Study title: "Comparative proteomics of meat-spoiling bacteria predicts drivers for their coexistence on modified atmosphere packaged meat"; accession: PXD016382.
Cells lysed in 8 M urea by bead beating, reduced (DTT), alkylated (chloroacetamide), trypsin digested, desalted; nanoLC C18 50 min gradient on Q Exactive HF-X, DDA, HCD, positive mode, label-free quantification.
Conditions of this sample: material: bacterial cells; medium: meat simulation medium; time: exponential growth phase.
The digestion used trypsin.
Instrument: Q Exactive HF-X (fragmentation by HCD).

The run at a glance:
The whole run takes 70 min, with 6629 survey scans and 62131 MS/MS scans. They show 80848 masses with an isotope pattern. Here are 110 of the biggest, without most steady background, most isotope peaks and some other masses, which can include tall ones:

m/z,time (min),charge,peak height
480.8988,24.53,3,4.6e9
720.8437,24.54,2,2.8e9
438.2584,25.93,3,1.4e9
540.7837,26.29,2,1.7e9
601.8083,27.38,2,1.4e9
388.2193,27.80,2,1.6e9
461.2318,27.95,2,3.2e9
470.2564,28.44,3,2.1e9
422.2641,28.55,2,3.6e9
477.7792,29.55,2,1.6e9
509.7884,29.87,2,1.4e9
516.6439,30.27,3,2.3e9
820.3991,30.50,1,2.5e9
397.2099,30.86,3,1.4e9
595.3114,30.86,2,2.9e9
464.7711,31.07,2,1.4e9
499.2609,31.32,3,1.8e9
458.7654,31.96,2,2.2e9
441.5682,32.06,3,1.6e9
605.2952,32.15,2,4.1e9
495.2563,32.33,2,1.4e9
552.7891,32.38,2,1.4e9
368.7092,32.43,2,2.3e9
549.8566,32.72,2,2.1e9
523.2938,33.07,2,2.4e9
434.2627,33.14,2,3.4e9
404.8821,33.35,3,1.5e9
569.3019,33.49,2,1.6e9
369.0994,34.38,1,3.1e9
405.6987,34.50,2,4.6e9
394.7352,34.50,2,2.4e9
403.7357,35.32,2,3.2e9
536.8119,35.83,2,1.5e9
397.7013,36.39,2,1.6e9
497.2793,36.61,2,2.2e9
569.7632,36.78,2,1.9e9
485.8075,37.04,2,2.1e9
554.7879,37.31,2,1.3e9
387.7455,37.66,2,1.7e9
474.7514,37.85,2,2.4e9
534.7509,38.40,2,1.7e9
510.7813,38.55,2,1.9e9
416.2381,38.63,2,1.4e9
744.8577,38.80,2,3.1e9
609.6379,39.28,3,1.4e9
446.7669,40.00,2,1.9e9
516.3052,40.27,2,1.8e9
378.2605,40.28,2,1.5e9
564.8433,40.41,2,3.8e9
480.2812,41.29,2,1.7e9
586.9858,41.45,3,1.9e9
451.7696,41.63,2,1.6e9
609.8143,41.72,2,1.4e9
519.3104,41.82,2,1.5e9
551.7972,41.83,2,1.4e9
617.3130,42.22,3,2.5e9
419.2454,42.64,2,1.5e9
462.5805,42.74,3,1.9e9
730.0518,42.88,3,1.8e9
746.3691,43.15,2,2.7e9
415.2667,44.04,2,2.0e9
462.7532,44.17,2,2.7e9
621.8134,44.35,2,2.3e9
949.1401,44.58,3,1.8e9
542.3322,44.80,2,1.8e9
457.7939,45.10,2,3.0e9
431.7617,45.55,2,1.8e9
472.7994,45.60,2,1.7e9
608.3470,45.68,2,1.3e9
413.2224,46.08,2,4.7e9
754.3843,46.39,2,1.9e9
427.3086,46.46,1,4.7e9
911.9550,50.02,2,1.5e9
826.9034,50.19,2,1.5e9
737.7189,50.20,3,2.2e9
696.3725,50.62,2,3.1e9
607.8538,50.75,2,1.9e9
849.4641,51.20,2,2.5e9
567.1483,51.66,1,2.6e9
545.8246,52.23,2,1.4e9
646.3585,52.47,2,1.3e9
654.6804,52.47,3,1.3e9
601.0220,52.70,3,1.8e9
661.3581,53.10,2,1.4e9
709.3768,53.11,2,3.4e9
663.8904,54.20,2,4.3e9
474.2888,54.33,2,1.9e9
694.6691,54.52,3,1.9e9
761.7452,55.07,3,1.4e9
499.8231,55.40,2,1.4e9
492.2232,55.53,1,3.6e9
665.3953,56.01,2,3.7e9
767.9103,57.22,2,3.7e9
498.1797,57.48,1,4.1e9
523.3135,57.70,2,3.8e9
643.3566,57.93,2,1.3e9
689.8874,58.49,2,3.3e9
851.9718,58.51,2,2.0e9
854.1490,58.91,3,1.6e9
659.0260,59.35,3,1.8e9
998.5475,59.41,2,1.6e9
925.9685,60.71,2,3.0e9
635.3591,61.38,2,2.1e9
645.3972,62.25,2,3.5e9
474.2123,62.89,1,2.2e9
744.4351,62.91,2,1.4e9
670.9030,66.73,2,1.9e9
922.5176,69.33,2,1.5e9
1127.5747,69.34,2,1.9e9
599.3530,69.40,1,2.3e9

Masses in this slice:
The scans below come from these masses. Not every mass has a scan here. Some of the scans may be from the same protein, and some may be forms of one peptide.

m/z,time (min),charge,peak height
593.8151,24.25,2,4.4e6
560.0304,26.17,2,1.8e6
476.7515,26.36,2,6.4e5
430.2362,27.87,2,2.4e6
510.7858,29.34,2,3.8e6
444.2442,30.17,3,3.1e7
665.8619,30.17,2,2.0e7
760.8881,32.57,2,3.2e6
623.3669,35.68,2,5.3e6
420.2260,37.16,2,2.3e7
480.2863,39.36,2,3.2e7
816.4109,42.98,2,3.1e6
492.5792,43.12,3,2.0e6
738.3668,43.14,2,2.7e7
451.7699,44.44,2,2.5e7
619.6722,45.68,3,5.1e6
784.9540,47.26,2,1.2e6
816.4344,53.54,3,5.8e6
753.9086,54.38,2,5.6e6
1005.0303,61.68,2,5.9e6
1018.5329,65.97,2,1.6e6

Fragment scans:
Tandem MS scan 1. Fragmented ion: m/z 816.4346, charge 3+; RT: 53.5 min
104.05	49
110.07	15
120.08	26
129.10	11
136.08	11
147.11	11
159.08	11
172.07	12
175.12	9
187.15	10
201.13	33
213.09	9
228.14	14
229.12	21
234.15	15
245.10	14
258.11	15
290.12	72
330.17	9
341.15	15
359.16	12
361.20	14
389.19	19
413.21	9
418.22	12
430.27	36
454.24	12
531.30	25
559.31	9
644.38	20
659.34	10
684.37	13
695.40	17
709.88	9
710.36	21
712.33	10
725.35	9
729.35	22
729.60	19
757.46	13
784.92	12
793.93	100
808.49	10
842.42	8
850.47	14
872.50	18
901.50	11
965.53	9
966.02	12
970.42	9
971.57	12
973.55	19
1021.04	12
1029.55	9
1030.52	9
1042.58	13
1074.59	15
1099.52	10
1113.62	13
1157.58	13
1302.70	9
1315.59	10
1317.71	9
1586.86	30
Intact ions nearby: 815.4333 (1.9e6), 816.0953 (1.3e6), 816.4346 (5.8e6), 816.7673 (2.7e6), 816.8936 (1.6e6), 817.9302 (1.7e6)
Identified fragments:
- 793.93: y15(2+)
- 290.12: b3
- 104.05: immonium M
- 430.27: y4
- 1586.86: y15
- 120.08: immonium F
- 389.19: b4
- 695.40: y6
- 341.15: internal QET-H2O
- 234.15: y2
- 258.11: internal QE
- 110.07: immonium H
- 850.47: y16(2+)
- 361.20: a4
- 228.14: internal VQ
- 1042.58: y9
- 1113.62: y10
- 784.92: y15-H2O(2+)
- 359.16: internal QET
- 966.02: y18(2+) iso1
- 1021.04: y19-NH3(2+)
- 147.11: y1
- 129.10: y1-H2O
- 136.08: immonium Y
- 159.08: b2
- 808.49: y7
- 709.88: y13(2+)
- 1317.71: y12
- 965.53: y18(2+)
- 1029.55: y19(2+)
- 842.42: b8-H2O
Candidate: TGMVQETIPATGFAAYIHQPVSK via the M+1 peak (prob. 99%)
From: CAP-associated domain-containing protein (RAK27_16810, A0AAW9K3F6)

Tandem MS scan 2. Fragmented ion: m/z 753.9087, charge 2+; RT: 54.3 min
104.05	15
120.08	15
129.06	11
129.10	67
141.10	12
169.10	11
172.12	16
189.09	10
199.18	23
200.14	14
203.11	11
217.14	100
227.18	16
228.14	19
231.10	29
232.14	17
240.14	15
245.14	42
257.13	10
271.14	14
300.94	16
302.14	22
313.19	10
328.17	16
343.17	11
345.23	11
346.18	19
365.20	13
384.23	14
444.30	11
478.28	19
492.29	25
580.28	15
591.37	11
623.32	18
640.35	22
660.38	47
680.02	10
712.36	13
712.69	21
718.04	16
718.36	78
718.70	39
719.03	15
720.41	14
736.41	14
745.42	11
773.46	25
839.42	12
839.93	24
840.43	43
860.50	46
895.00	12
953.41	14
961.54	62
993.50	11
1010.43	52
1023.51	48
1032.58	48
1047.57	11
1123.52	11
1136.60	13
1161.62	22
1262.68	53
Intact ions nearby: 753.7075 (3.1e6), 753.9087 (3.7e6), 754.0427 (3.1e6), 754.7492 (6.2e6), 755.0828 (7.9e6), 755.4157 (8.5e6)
Identified fragments:
- 217.14: a2
- 961.54: y9
- 1262.68: y12
- 1032.58: y10
- 660.38: y6
- 860.50: y8
- 245.14: b2
- 773.46: y7
- 1161.62: y11
- 302.14: internal TEA
- 346.18: b3
- 623.32: y12-NH3(2+)
- 232.14: y2
- 328.17: b3-H2O
- 104.05: immonium M
- 444.30: y4
- 345.23: y3
Candidate: MITEATSISEVLGR (prob. 99%)
From: NlpC/P60 family protein (RAK27_11620, A0AAW9K0P7)
Probably mixed in: NIHIIEGMDILGGSNDGSGTMK (3+), giving b2 228.14, b3 365.20, b4 478.28, y6 580.28, b5 591.37, b6 720.41, y10 953.41, y11 1010.43, b9 1023.51, y12 1123.52, b10 1136.60

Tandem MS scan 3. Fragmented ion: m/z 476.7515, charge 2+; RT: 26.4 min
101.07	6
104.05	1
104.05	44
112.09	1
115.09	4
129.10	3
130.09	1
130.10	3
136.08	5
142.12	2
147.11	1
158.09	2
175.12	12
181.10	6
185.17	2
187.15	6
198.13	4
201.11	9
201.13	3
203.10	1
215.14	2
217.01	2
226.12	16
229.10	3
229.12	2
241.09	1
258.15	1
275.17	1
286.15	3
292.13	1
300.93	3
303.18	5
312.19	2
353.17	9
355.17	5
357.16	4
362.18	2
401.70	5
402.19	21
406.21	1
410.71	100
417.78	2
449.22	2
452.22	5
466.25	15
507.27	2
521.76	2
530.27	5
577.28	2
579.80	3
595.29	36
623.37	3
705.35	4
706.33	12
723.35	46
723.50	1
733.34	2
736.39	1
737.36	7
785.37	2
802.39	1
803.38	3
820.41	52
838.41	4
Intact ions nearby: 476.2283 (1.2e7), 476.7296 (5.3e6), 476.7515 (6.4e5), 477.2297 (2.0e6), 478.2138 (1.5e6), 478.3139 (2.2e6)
Identified fragments: no assignments
Candidate: not identified

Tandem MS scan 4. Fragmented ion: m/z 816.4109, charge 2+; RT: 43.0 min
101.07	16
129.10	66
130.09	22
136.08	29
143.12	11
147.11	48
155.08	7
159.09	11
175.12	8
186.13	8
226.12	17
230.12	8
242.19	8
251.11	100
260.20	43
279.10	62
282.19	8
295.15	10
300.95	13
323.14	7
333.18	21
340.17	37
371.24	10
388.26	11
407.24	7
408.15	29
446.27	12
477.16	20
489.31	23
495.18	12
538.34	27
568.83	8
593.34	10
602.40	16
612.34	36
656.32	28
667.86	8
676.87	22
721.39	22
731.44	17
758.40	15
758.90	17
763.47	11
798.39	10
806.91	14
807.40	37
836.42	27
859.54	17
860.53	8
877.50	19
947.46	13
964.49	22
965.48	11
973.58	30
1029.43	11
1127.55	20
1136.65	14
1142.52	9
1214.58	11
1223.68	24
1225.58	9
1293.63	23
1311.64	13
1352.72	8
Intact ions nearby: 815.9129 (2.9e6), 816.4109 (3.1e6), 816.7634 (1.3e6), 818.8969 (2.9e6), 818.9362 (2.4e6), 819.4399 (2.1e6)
Identified fragments:
- 251.11: a2
- 129.10: y1-H2O
- 279.10: b2
- 147.11: y1
- 260.20: y2
- 807.40: p-NH3(2+)
- 612.34: y10(2+)
- 973.58: y8
- 408.15: b3
- 136.08: immonium Y
- 1223.68: y10
- 489.31: y4
- 676.87: y11(2+)
- 130.09: y1-NH3
- 477.16: b4-H2O
- 758.90: y12(2+) iso1
- 731.44: y6
- 859.54: y7
- 101.07: immonium Q
- 602.40: y5
- 758.40: y12(2+)
- 806.91: p-H2O(2+)
- 1136.65: y9
- 495.18: b4
- 1029.43: b8
- 388.26: y3
- 371.24: y3-NH3
- 1142.52: b9
- 230.12: internal TQ
- 1352.72: y11
- 667.86: y11-H2O(2+)
- 568.83: y9(2+)
- 242.19: y2-H2O
Candidate: DYESYNKELTQLK via the M+1 peak (prob. 65%) / DYESYNKEITQLK via the M+1 peak (prob. 30%)
From: Cell cycle protein GpsB (gpsB, A0AAW9JY55)

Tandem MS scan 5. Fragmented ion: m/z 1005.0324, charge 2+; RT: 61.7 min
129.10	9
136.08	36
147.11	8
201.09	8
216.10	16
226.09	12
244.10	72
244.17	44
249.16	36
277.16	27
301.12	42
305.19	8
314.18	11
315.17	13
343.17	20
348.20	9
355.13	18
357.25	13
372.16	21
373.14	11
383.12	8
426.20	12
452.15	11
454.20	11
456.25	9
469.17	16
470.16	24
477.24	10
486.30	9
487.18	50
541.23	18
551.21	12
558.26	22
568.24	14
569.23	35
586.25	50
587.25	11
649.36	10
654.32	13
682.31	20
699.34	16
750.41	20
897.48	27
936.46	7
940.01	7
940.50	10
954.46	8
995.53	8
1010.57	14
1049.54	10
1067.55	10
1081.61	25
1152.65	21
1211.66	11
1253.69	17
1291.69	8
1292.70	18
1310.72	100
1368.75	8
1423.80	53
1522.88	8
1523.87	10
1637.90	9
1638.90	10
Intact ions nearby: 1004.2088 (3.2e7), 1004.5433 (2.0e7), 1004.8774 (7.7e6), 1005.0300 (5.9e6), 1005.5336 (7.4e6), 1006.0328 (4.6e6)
Identified fragments:
- 1310.72: y12
- 244.10: b2
- 1423.80: y13
- 487.18: b5
- 586.25: b6
- 244.17: y2
- 301.12: b3
- 136.08: immonium Y
- 569.23: b6-NH3
- 897.48: y7
- 1081.61: y9
- 470.16: b5-NH3
- 558.26: a6
- 372.16: b4
- 1152.65: y10
- 343.17: internal GADV
- 750.41: y6
- 682.31: b7-NH3
- 1292.70: y12-H2O
- 355.13: b4-NH3
- 1253.69: y11
- 469.17: b5-H2O
- 699.34: b7
- 216.10: a2
- 568.24: b6-H2O
- 1010.57: y8
- 357.25: y3
- 226.09: b2-H2O
- 373.14: internal EGAD
- 1523.87: y14 iso1
- 1638.90: y15 iso1
- 649.36: y5
- 129.10: y1-H2O
- 1637.90: y15
- 486.30: y4
- 1522.88: y14
- 147.11: y1
Candidate: NEGADVIGTAAIFTYELPK (prob. 99%)
From: Orotate phosphoribosyltransferase (pyrE, A0AAW9K065)

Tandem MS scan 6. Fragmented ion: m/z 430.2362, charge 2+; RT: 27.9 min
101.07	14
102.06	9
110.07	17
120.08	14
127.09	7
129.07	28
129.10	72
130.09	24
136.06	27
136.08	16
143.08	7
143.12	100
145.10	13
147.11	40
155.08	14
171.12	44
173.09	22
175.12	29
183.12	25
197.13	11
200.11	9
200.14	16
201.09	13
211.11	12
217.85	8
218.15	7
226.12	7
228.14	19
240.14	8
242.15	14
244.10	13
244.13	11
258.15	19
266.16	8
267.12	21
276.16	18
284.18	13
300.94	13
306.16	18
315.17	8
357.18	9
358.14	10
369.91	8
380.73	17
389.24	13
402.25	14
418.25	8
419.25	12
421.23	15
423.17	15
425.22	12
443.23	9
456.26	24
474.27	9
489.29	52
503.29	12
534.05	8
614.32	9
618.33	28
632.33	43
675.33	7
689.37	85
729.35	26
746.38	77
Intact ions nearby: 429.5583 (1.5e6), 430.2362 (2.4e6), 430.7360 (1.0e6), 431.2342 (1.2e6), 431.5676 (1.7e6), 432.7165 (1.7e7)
Identified fragments:
- 746.38: y6
- 129.10: y1-H2O
- 632.33: y5
- 147.11: y1
- 729.35: y6-NH3
- 130.09: y1-NH3
- 228.14: b2
- 258.15: y2-H2O
- 276.16: y2
- 200.14: a2
- 421.23: p-H2O(2+)
- 389.24: y3
- 503.29: y4
- 211.11: b2-NH3
- 358.14: internal NEN
- 357.18: b3
- 102.06: immonium E
- 614.32: y5-H2O
Candidate: LNENIEK (prob. 99%)
From: NlpC/P60 family protein (RAK27_11620, A0AAW9K0P7)
Probably mixed in: GIAESGVAR (2+), giving b2 171.12, y1 175.12, b3 242.15, y4 402.25, y5 489.29, y6 618.33, y7 689.37

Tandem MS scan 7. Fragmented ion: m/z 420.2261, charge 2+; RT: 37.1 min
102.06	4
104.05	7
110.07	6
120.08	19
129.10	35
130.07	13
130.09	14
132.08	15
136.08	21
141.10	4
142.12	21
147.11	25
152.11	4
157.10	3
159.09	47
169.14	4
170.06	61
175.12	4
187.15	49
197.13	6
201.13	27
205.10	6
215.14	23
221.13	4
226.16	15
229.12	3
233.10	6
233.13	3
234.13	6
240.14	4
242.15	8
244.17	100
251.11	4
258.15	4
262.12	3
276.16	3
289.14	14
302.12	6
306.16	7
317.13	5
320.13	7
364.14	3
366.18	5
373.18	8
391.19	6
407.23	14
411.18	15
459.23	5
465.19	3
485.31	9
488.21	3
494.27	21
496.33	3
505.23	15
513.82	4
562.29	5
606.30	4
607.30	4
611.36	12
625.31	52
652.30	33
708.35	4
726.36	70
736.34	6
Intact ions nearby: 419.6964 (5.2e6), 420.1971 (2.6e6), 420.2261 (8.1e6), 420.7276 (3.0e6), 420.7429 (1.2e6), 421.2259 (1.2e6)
Identified fragments:
- 244.17: y2
- 726.36: y6
- 625.31: y5
- 187.15: a2
- 129.10: y1-H2O
- 147.11: y1
- 215.14: b2
- 136.08: immonium Y
- 494.27: y4
- 226.16: y2-H2O
- 407.23: y3
- 130.09: y1-NH3
- 320.13: internal TMS
- 104.05: immonium M
- 205.10: internal TM-CO
- 302.12: internal TMS-H2O
- 233.10: internal TM
- 197.13: b2-H2O
- 708.35: y6-H2O
- 607.30: y5-H2O
- 251.11: internal SY
Candidate: ITMSYPK (prob. 99%)
From: Orotate phosphoribosyltransferase (pyrE, A0AAW9K065)

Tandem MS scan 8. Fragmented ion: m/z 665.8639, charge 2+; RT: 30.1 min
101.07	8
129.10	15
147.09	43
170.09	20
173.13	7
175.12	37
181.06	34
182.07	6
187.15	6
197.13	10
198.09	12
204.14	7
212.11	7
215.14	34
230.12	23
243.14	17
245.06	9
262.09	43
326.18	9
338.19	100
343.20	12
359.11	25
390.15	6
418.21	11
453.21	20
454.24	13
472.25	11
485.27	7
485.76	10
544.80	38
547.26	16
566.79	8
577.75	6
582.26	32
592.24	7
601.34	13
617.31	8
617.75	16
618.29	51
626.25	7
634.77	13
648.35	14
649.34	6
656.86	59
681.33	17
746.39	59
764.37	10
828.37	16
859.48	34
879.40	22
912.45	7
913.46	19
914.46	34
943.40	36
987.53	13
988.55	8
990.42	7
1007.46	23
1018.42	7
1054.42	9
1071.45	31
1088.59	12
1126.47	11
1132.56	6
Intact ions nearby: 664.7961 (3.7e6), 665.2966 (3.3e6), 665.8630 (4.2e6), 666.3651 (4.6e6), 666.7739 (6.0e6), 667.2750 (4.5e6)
Identified fragments:
- 656.86: p-H2O(2+)
- 746.39: y6
- 618.29: y5
- 544.80: y9(2+)
- 175.12: y1
- 215.14: a2
- 859.48: y7
- 243.14: b2
- 547.26: y4
- 987.53: y8
- 601.34: y10(2+)
- 454.24: b4-H2O
- 1088.59: y9
- 343.20: internal LTQ
- 472.25: b4
- 418.21: y3
- 485.76: y8-NH3(2+)
- 101.07: immonium Q
- 485.27: y8-H2O(2+)
Candidate: ELTQLKAENER (prob. 99%)
From: Cell cycle protein GpsB (gpsB, A0AAW9JY55)
Probably mixed in: NM(ox)QDM(ox)VEDYR (2+), giving b2 262.09, y2 338.19, b3 390.15, y3 453.21, y4 582.26, y5 681.33, y6 828.37, y7 943.40, y8 1071.45

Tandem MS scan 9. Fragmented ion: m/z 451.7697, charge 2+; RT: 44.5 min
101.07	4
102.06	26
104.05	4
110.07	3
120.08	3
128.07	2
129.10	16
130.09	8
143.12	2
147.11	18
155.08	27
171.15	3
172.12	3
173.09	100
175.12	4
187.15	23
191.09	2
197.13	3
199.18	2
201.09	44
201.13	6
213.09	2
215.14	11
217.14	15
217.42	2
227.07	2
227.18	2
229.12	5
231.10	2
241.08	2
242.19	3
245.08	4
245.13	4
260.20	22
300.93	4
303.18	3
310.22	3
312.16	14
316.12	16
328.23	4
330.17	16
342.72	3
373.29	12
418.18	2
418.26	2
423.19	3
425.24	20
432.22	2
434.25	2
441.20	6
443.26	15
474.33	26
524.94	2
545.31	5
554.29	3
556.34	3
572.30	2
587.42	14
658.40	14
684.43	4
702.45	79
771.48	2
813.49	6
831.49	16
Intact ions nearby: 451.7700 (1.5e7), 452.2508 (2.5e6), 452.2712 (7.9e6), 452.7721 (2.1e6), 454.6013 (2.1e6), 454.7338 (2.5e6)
Identified fragments:
- 173.09: a2
- 702.45: y6
- 201.09: b2
- 474.33: y4
- 102.06: immonium E
- 187.15: internal IT-CO
- 260.20: y2
- 147.11: y1
- 129.10: y1-H2O
- 316.12: b3
- 831.49: y7
- 330.17: internal DIT
- 443.26: p-NH3(2+)
- 587.42: y5
- 312.16: internal DIT-H2O
- 373.29: y3
- 215.14: internal IT
- 130.09: y1-NH3
- 813.49: y7-H2O
- 201.13: internal DI-CO
- 229.12: internal DI
- 245.08: internal ED
- 328.23: internal ITL
- 242.19: y2-H2O
- 310.22: internal ITL-H2O
- 342.72: y6-H2O(2+)
- 197.13: internal IT-H2O
- 199.18: internal LL-CO
- 227.07: internal ED-H2O
- 227.18: internal LL
Candidate: AEDITLLK (prob. 99%)
From: Orotate phosphoribosyltransferase (pyrE, A0AAW9K065)

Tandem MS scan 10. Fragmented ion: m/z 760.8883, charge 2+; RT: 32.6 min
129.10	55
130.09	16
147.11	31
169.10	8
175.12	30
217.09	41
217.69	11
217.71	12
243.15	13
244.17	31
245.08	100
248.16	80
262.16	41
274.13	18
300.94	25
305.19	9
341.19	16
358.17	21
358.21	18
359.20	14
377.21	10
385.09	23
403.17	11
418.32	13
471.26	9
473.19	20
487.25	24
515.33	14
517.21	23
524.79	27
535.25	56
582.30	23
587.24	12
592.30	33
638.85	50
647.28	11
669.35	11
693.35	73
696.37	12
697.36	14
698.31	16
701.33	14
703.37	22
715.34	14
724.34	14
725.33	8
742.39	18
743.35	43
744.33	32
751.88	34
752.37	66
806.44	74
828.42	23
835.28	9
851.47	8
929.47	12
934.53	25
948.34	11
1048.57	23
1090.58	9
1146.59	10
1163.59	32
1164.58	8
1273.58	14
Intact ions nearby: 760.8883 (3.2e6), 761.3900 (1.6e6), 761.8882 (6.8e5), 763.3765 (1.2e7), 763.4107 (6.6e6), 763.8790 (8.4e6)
Identified fragments:
- 245.08: b2
- 248.16: y2
- 806.44: y7
- 693.35: y6
- 752.37: p-NH3(2+)
- 129.10: y1-H2O
- 638.85: y11(2+)
- 217.09: a2
- 751.88: p-H2O(2+)
- 592.30: y5
- 1163.59: y10
- 147.11: y1
- 524.79: y9(2+)
- 934.53: y8
- 487.25: y4-H2O
- 582.30: y10(2+)
- 828.42: b7
- 1048.57: y9
- 703.37: y12(2+)
- 358.17: b3
- 473.19: b4
- 698.31: b6-NH3
- 130.09: y1-NH3
- 715.34: b6
- 359.20: y3-H2O
- 243.15: internal NK
- 929.47: b8
- 587.24: b5
- 377.21: y3
- 1146.59: y10-NH3
- 471.26: internal LDNK
Candidate: DELDNKITSQETK (prob. 99%)
From: NlpC/P60 family protein (RAK27_11620, A0AAW9K0P7)

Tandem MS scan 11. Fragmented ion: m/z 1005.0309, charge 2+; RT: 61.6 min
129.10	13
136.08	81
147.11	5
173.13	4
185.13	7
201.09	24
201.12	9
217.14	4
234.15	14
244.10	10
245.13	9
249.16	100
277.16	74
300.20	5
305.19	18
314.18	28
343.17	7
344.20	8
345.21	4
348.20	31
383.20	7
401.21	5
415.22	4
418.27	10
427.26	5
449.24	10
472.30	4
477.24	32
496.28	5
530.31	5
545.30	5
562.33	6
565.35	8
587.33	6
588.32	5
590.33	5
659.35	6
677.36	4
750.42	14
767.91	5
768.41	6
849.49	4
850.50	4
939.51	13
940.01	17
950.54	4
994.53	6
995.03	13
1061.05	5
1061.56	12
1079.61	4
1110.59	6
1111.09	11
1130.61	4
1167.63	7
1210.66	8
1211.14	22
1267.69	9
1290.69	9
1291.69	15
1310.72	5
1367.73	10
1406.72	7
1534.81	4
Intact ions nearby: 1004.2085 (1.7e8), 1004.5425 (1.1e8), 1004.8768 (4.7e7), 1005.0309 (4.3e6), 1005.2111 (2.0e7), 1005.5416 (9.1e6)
Identified fragments:
- 136.08: immonium Y
- 244.10: b2
- 1310.72: y12
- 147.11: y1
Candidate: NEGADVIGTAAIFTYELPK (prob. 50%)
From: Orotate phosphoribosyltransferase (pyrE, A0AAW9K065), if the peptide is right

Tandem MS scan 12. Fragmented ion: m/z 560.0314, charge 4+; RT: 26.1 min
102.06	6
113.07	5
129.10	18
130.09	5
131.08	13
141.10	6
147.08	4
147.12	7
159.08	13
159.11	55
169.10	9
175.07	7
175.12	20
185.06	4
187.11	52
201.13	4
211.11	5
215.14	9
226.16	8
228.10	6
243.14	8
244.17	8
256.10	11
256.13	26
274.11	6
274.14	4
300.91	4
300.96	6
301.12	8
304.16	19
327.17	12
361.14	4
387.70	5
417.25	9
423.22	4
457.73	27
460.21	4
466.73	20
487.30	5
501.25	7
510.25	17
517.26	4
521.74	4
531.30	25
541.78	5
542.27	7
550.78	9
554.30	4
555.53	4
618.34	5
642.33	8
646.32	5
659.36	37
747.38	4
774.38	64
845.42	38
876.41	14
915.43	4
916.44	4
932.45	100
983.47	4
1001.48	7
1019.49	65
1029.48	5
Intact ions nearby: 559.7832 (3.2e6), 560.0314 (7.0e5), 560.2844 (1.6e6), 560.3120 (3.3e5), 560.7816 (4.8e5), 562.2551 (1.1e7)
Identified fragments:
- 932.45: y8
- 457.73: y8-H2O(2+)
- 466.73: y8(2+)
- 129.10: y1-H2O
- 244.17: y2
- 226.16: y2-H2O
- 147.12: y1
- 102.06: immonium E
- 618.34: y5
- 487.30: y4
- 130.09: y1-NH3
- 747.38: y6
- 916.44: y8-NH3 iso1
- 517.26: y9(2+)
- 915.43: y8-NH3
- 554.30: b5
- 555.53: p-NH3(4+)
Candidate: DNPKVPANTHETGQEMDKPK via the M+1 peak (prob. 90%)
From: CAP-associated domain-containing protein (RAK27_16810, A0AAW9K3F6)

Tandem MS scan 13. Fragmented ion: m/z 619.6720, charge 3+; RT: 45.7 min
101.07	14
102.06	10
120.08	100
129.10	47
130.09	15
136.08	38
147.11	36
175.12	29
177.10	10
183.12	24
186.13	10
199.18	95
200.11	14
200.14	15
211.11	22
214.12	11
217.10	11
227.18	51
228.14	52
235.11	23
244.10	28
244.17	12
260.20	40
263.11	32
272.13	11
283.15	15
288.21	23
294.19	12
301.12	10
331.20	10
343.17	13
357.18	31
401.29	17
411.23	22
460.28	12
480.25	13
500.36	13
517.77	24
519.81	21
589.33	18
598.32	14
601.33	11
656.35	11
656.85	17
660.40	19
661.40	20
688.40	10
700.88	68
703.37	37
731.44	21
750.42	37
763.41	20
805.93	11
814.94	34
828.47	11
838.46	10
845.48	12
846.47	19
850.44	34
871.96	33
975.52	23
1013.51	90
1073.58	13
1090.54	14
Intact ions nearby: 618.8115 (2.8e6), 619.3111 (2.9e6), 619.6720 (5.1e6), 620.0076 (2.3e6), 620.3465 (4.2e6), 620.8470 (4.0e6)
Identified fragments:
- 700.88: y12(2+)
- 228.14: b2
- 129.10: y1-H2O
- 260.20: y2
- 750.42: y13(2+)
- 147.11: y1
- 814.94: y14(2+)
- 871.96: y15(2+)
- 357.18: b3
- 211.11: b2-NH3
- 589.33: y5
- 656.85: y11-NH3(2+)
- 200.14: a2
- 130.09: y1-NH3
- 101.07: immonium Q
- 343.17: internal NEV
- 460.28: y4
- 601.33: y10(2+)
- 805.93: y14-H2O(2+)
- 656.35: y11-H2O(2+)
- 102.06: immonium E
- 688.40: y6
Candidate: INEVAQQEQKVEAELK via the M+1 peak (prob. 99%)
From: NlpC/P60 family protein (RAK27_11620, A0AAW9K0P7)

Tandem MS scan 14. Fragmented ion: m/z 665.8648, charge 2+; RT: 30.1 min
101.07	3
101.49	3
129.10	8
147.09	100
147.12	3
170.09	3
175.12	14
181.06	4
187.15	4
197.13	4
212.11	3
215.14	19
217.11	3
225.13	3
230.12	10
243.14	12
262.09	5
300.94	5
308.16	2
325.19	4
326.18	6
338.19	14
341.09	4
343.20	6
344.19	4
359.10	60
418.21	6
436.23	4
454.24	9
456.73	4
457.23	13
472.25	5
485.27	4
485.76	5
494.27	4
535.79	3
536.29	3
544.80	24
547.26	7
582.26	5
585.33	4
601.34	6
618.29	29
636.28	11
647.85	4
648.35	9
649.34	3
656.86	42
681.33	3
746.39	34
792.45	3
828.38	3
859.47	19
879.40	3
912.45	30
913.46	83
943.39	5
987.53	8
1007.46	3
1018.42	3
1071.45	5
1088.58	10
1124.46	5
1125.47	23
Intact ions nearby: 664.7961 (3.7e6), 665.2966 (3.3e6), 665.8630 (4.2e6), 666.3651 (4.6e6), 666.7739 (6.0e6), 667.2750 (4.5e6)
The same precursor as scan 8 and at about the same time. Shared peaks include scan 8's y4, y5, y6, y7, y8, y9, y9(2+) and y10(2+).
Identified fragments:
- 656.86: p-H2O(2+)
- 746.39: y6
- 618.29: y5
- 544.80: y9(2+)
- 859.47: y7
- 215.14: a2
- 175.12: y1
- 243.14: b2
- 1088.58: y9
- 454.24: b4-H2O
- 987.53: y8
- 547.26: y4
- 601.34: y10(2+)
- 343.20: internal LTQ
- 418.21: y3
- 326.18: b3-H2O
- 472.25: b4
- 485.76: y8-NH3(2+)
- 344.19: b3
- 585.33: b5
- 325.19: internal LTQ-H2O
- 494.27: y8(2+)
- 485.27: y8-H2O(2+)
- 225.13: b2-H2O
- 101.07: immonium Q
- 535.79: y9-H2O(2+)
- 536.29: y9-NH3(2+)
Candidate: ELTQLKAENER (prob. 90%)
From: Cell cycle protein GpsB (gpsB, A0AAW9JY55)

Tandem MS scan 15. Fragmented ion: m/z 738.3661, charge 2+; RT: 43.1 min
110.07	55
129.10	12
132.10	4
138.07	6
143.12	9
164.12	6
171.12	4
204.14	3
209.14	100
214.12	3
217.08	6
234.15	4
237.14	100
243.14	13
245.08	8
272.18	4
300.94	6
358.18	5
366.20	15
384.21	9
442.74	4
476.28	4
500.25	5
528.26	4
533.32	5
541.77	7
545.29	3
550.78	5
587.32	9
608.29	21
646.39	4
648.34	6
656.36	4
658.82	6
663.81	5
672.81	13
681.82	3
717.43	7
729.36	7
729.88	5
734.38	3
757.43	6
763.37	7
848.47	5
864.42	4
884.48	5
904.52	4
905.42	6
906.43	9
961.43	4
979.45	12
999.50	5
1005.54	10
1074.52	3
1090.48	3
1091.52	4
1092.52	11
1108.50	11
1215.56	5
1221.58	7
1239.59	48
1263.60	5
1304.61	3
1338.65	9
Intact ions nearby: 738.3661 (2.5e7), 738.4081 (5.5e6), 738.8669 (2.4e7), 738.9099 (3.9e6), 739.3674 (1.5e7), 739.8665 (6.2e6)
Identified fragments:
- 237.14: b2
- 209.14: a2
- 110.07: immonium H
- 1239.59: y11
- 608.29: b11(2+)
- 366.20: b3-H2O
- 243.14: y2-H2O
- 672.81: b12(2+)
- 1092.52: y10
- 384.21: b3
- 1338.65: y12
- 245.08: internal DE
- 541.77: b10-H2O(2+)
- 1221.58: y11-H2O
- 729.36: p-H2O(2+)
- 217.08: internal DT
- 663.81: b12-H2O(2+)
- 884.48: b8
- 500.25: b9(2+)
- 550.78: b10(2+)
- 999.50: b9
- 656.36: b6
- 528.26: b5
- 442.74: b8(2+)
- 132.10: y1
- 1074.52: y10-H2O
Candidate: HVFGSKLDDTDEL (prob. 99%)
From: Cell cycle protein GpsB (gpsB, A0AAW9JY55)

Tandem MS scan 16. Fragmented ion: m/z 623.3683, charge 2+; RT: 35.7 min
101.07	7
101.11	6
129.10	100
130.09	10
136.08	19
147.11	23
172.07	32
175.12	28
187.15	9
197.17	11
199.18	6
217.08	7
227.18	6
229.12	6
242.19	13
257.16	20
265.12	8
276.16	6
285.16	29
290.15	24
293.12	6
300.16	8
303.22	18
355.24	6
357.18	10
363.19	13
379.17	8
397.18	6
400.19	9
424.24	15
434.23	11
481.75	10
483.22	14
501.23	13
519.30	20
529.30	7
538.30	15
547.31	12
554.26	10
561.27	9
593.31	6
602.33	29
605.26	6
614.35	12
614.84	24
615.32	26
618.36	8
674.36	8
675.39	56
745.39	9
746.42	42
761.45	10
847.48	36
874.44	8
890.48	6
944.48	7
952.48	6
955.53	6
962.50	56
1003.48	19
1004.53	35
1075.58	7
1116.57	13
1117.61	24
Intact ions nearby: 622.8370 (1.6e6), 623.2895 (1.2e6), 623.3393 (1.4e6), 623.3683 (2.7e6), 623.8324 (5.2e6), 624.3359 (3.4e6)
Identified fragments:
- 129.10: y1-H2O
- 1004.53: y9
- 1117.61: y10
- 614.84: p-NH3(2+)
- 147.11: y1
- 242.19: b2
- 363.19: y3
- 547.31: y5
- 614.35: p-H2O(2+)
- 434.23: y4
- 357.18: internal LNE
- 761.45: y7
- 130.09: y1-NH3
- 529.30: y5-H2O
- 101.11: a1
- 276.16: y2
- 890.48: y8
Candidate: KLNETILASEK (prob. 90%)
From: NlpC/P60 family protein (RAK27_11620, A0AAW9K0P7)

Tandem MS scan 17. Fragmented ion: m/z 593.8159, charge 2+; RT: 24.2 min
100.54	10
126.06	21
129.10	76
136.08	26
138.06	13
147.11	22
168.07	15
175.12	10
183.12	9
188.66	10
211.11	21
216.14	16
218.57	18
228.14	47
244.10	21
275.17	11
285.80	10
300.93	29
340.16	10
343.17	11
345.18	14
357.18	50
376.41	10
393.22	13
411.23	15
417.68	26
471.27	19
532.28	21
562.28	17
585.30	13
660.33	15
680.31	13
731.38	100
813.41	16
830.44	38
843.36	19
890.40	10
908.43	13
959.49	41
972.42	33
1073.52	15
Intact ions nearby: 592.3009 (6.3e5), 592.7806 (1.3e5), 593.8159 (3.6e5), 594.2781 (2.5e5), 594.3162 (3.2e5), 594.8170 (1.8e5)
Identified fragments:
- 731.38: y6
- 129.10: y1-H2O
- 357.18: b3
- 228.14: b2
- 959.49: y8
- 830.44: y7
- 147.11: y1
- 211.11: b2-NH3
- 244.10: internal NE
- 532.28: y4
- 813.41: y7-NH3
- 1073.52: y9
- 660.33: y5
- 585.30: p-NH3(2+)
- 343.17: internal NEV
- 275.17: y2
- 340.16: b3-NH3
Candidate: INEVAQQEQK (prob. 99%)
From: NlpC/P60 family protein (RAK27_11620, A0AAW9K0P7)

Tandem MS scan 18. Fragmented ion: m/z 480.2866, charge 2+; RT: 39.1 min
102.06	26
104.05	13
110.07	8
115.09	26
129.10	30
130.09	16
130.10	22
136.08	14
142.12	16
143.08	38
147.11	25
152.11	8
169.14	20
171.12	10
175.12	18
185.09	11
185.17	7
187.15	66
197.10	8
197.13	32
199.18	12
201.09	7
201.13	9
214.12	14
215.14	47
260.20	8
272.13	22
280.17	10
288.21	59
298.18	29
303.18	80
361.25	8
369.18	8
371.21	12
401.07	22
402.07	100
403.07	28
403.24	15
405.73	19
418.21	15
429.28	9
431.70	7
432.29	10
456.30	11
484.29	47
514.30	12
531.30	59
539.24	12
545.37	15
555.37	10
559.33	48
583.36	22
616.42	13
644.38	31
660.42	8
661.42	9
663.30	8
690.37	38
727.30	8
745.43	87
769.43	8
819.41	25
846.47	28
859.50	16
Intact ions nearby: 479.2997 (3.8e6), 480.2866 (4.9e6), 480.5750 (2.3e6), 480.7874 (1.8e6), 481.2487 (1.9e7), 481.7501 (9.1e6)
Identified fragments:
- 745.43: y6
- 303.18: y2
- 187.15: a2
- 531.30: y4
- 215.14: b2
- 197.13: b2-H2O
- 644.38: y5
- 298.18: b3-H2O
- 175.12: y1
- 418.21: y3
- 429.28: b4
Candidate: LTTIIDQR (prob. 99%)
From: NlpC/P60 family protein (RAK27_11620, A0AAW9K0P7)
Probably mixed in: DRVIVEGMNMM(ox)K (3+), giving y1 147.11, b4 484.29, y4 539.24, b5 583.36, y6 727.30, b7 769.43

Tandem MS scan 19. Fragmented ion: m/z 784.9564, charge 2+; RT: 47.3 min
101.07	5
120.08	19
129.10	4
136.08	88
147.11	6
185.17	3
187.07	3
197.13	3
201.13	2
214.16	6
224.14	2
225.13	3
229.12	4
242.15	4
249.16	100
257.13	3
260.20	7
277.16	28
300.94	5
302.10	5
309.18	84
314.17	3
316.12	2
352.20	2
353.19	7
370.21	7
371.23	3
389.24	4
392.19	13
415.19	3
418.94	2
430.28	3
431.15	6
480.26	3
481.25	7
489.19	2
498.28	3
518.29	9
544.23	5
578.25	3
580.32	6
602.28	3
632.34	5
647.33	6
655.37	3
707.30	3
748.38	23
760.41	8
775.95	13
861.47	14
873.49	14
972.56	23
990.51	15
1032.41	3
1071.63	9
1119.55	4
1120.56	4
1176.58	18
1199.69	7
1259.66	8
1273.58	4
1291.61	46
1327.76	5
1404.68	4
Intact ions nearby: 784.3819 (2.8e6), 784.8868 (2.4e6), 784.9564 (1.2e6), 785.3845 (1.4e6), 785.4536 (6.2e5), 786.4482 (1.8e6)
Identified fragments:
- 972.56: y9
- 873.49: y8
- 775.95: p-H2O(2+)
- 1071.63: y10
- 760.41: y7
- 481.25: b4-NH3
- 353.19: b3-NH3
- 1199.69: y11
- 370.21: b3
- 580.32: b5-NH3
- 214.16: a2
- 632.34: y6
- 101.07: a1
- 1327.76: y12
- 242.15: b2
- 655.37: y12-H2O(2+)
- 225.13: b2-NH3
- 498.28: b4
- 430.28: y4
- 480.26: b4-H2O
- 224.14: b2-H2O
- 352.20: b3-H2O
Candidate: QLQQVVLQSDLAAR (prob. 99%)
From: NlpC/P60 family protein (RAK27_11620, A0AAW9K0P7)
Probably mixed in: YLDGEEITEEELK (2+), giving y1 147.11, y2 260.20, b2 277.16, y3 389.24, b3 392.19, y4 518.29, b5 578.25, b6 707.30, y6 748.38, y7 861.47, y8 990.51, y10 1176.58, y11 1291.61

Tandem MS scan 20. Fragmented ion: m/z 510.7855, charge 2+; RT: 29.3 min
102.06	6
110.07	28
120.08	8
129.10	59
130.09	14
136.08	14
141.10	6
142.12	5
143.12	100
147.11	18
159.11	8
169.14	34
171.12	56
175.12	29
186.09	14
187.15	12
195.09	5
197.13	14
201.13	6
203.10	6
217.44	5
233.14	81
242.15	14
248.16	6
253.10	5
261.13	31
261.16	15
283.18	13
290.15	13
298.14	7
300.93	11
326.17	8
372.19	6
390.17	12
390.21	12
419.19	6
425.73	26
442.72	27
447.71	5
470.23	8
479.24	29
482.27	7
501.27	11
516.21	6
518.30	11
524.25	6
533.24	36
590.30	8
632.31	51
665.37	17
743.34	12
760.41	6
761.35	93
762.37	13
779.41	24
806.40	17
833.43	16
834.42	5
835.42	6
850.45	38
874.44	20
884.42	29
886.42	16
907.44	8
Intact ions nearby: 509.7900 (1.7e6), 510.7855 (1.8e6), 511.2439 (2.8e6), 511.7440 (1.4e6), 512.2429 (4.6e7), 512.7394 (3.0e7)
Identified fragments:
- 143.12: a2
- 129.10: y1-H2O
- 171.12: b2
- 850.45: y7
- 425.73: y7(2+)
- 779.41: y6
- 147.11: y1
- 665.37: y5
- 833.43: y7-NH3
- 261.16: y2
- 242.15: b3
- 130.09: y1-NH3
- 390.21: y6(2+)
- 501.27: y4-NH3
- 518.30: y4
- 120.08: immonium F
- 482.27: y8(2+)
- 102.06: immonium E
- 372.19: y3-H2O
- 760.41: b7
Candidate: GLANFKENK (prob. 99%)
From: Orotate phosphoribosyltransferase (pyrE, A0AAW9K065)
Probably mixed in: M(ox)LEVNEDR (2+), giving y1 175.12, b2 261.13, y2 290.15, b3 390.17, y3 419.19, y4 533.24, y5 632.31, y6 761.35, y7 874.44

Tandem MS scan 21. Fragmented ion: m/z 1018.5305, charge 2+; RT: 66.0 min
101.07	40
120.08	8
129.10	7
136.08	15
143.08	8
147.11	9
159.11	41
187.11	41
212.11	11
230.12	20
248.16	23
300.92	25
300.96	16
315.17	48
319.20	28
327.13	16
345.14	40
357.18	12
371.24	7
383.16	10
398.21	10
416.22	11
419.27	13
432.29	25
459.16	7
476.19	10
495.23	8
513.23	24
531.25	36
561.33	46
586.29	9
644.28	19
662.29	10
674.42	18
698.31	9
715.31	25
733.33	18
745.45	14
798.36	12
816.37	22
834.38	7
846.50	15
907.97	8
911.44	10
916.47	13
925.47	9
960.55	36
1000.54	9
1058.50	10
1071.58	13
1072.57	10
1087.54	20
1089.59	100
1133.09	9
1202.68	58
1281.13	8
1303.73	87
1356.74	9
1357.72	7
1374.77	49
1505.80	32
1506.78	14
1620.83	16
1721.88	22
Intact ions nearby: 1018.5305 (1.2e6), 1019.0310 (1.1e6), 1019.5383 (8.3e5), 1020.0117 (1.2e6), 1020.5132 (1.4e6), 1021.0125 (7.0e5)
Identified fragments:
- 1089.59: y10
- 1303.73: y12
- 1202.68: y11
- 1374.77: y13
- 315.17: b3
- 561.33: y5
- 187.11: b2
- 159.11: a2
- 345.14: internal QTD
- 101.07: immonium Q
- 960.55: y9
- 531.25: b5
- 1505.80: y14
- 319.20: y3
- 715.31: b7-H2O
- 432.29: y4
- 513.23: b5-H2O
- 248.16: y2
- 816.37: b8-H2O
- 1721.88: y16
- 230.12: internal QT
- 644.28: b6-H2O
- 674.42: y6
- 733.33: b7
- 1620.83: y15
- 327.13: internal QTD-H2O
- 846.50: y8
- 745.45: y7
- 916.47: y17-H2O(2+)
- 1071.58: y10-H2O
- 357.18: internal IEN
- 416.22: b4
- 212.11: internal QT-H2O
- 662.29: b6
- 1072.57: y10-NH3
- 398.21: b4-H2O
- 1058.50: b10-H2O
- 476.19: internal QTDM
- 925.47: y17(2+)
- 1356.74: y13-H2O
- 147.11: y1
- 834.38: b8
- 129.10: y1-H2O
Candidate: SVQTDMATIENTAIELATK (prob. 99%)
From: NlpC/P60 family protein (RAK27_11620, A0AAW9K0P7)

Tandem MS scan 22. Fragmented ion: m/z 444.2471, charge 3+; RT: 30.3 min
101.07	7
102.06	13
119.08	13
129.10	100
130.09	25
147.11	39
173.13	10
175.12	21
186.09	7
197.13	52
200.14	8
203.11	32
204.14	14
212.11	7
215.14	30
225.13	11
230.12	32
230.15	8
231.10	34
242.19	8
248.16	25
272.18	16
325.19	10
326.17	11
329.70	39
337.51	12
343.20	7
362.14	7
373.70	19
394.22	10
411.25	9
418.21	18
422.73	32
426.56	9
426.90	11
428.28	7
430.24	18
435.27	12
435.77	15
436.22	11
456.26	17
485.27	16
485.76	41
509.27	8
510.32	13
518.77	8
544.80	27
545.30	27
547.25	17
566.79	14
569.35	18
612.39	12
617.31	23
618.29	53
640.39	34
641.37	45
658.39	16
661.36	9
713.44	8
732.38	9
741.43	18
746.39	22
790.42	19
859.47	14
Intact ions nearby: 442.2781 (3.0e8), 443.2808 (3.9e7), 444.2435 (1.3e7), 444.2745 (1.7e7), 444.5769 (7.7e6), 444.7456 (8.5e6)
Same neutral mass as scan 14, in a different charge state and at about the same time. Recurring here: scan 14's y1, y3, y4, y5, y6, y7 and y9(2+).
Identified fragments:
- 618.29: y5
- 485.76: y8-NH3(2+)
- 215.14: a2
- 545.30: y9(2+) iso1
- 544.80: y9(2+)
- 746.39: y6
- 175.12: y1
- 373.70: y6(2+)
- 430.24: y7(2+)
- 418.21: y3
- 547.25: y4
- 485.27: y8-H2O(2+)
- 859.47: y7
- 102.06: a1
- 225.13: b2-H2O
- 326.17: b3-H2O
- 325.19: internal LTQ-H2O
- 343.20: internal LTQ
- 101.07: immonium Q
Candidate: ELTQLKAENER (prob. 90%)
From: Cell cycle protein GpsB (gpsB, A0AAW9JY55)
Probably mixed in: RGIELATK (2+), giving y1 147.11, y2 248.16, b4 456.26, b5 569.35, b6 640.39, b7 741.43

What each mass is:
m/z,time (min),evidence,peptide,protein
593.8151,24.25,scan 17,INEVAQQEQK,NlpC/P60 family protein (A0AAW9K0P7)
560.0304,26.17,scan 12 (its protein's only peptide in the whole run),DNPKVPANTHETGQEMDKPK via the M+1 peak,CAP-associated domain-containing protein (A0AAW9K3F6) (rests on one peptide)
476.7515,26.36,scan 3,unknown,-
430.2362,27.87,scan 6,LNENIEK,NlpC/P60 family protein (A0AAW9K0P7)
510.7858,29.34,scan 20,GLANFKENK,pyrE
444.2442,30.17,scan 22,ELTQLKAENER,gpsB
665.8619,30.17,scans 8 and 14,ELTQLKAENER,gpsB
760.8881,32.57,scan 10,DELDNKITSQETK,NlpC/P60 family protein (A0AAW9K0P7)
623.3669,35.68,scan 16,KLNETILASEK,NlpC/P60 family protein (A0AAW9K0P7)
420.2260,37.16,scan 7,ITMSYPK,pyrE
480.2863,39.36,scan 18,LTTIIDQR,NlpC/P60 family protein (A0AAW9K0P7)
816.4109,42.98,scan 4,DYESYNKELTQLK via the M+1 peak (I or L uncertain),gpsB
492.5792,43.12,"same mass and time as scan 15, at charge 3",HVFGSKLDDTDEL,gpsB
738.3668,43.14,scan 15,HVFGSKLDDTDEL,gpsB
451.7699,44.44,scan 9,AEDITLLK,pyrE
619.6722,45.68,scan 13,INEVAQQEQKVEAELK via the M+1 peak,NlpC/P60 family protein (A0AAW9K0P7)
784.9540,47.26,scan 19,QLQQVVLQSDLAAR,NlpC/P60 family protein (A0AAW9K0P7)
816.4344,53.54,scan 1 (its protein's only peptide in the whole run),TGMVQETIPATGFAAYIHQPVSK via the M+1 peak,CAP-associated domain-containing protein (A0AAW9K3F6) (rests on one peptide)
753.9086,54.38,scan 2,MITEATSISEVLGR,NlpC/P60 family protein (A0AAW9K0P7)
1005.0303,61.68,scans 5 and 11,NEGADVIGTAAIFTYELPK,pyrE
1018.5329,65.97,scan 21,SVQTDMATIENTAIELATK,NlpC/P60 family protein (A0AAW9K0P7)

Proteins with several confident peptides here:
- Scans 1 and 12: 2 peptides of CAP-associated domain-containing protein (RAK27_16810, A0AAW9K3F6). These scans cover residues 34-76 of its 359 residues.
- Scans 2, 6, 10, 13, 16, 17, 18, 19 and 21: 9 peptides of NlpC/P60 family protein (RAK27_11620, A0AAW9K0P7). These scans cover residues 28-75, 86-100, 123-136, 174-184 and 193-206 of its 431 residues.
- Scans 4, 8, 14, 15 and 22: 3 peptides of Cell cycle protein GpsB (gpsB, A0AAW9JY55). These scans cover residues 38-55 and 97-109 of its 109 residues.
- Scans 5, 7, 9 and 20: 4 peptides of Orotate phosphoribosyltransferase (pyrE, A0AAW9K065). These scans cover residues 41-47, 140-167 and 191-198 of its 209 residues. Scan 11 may belong here too.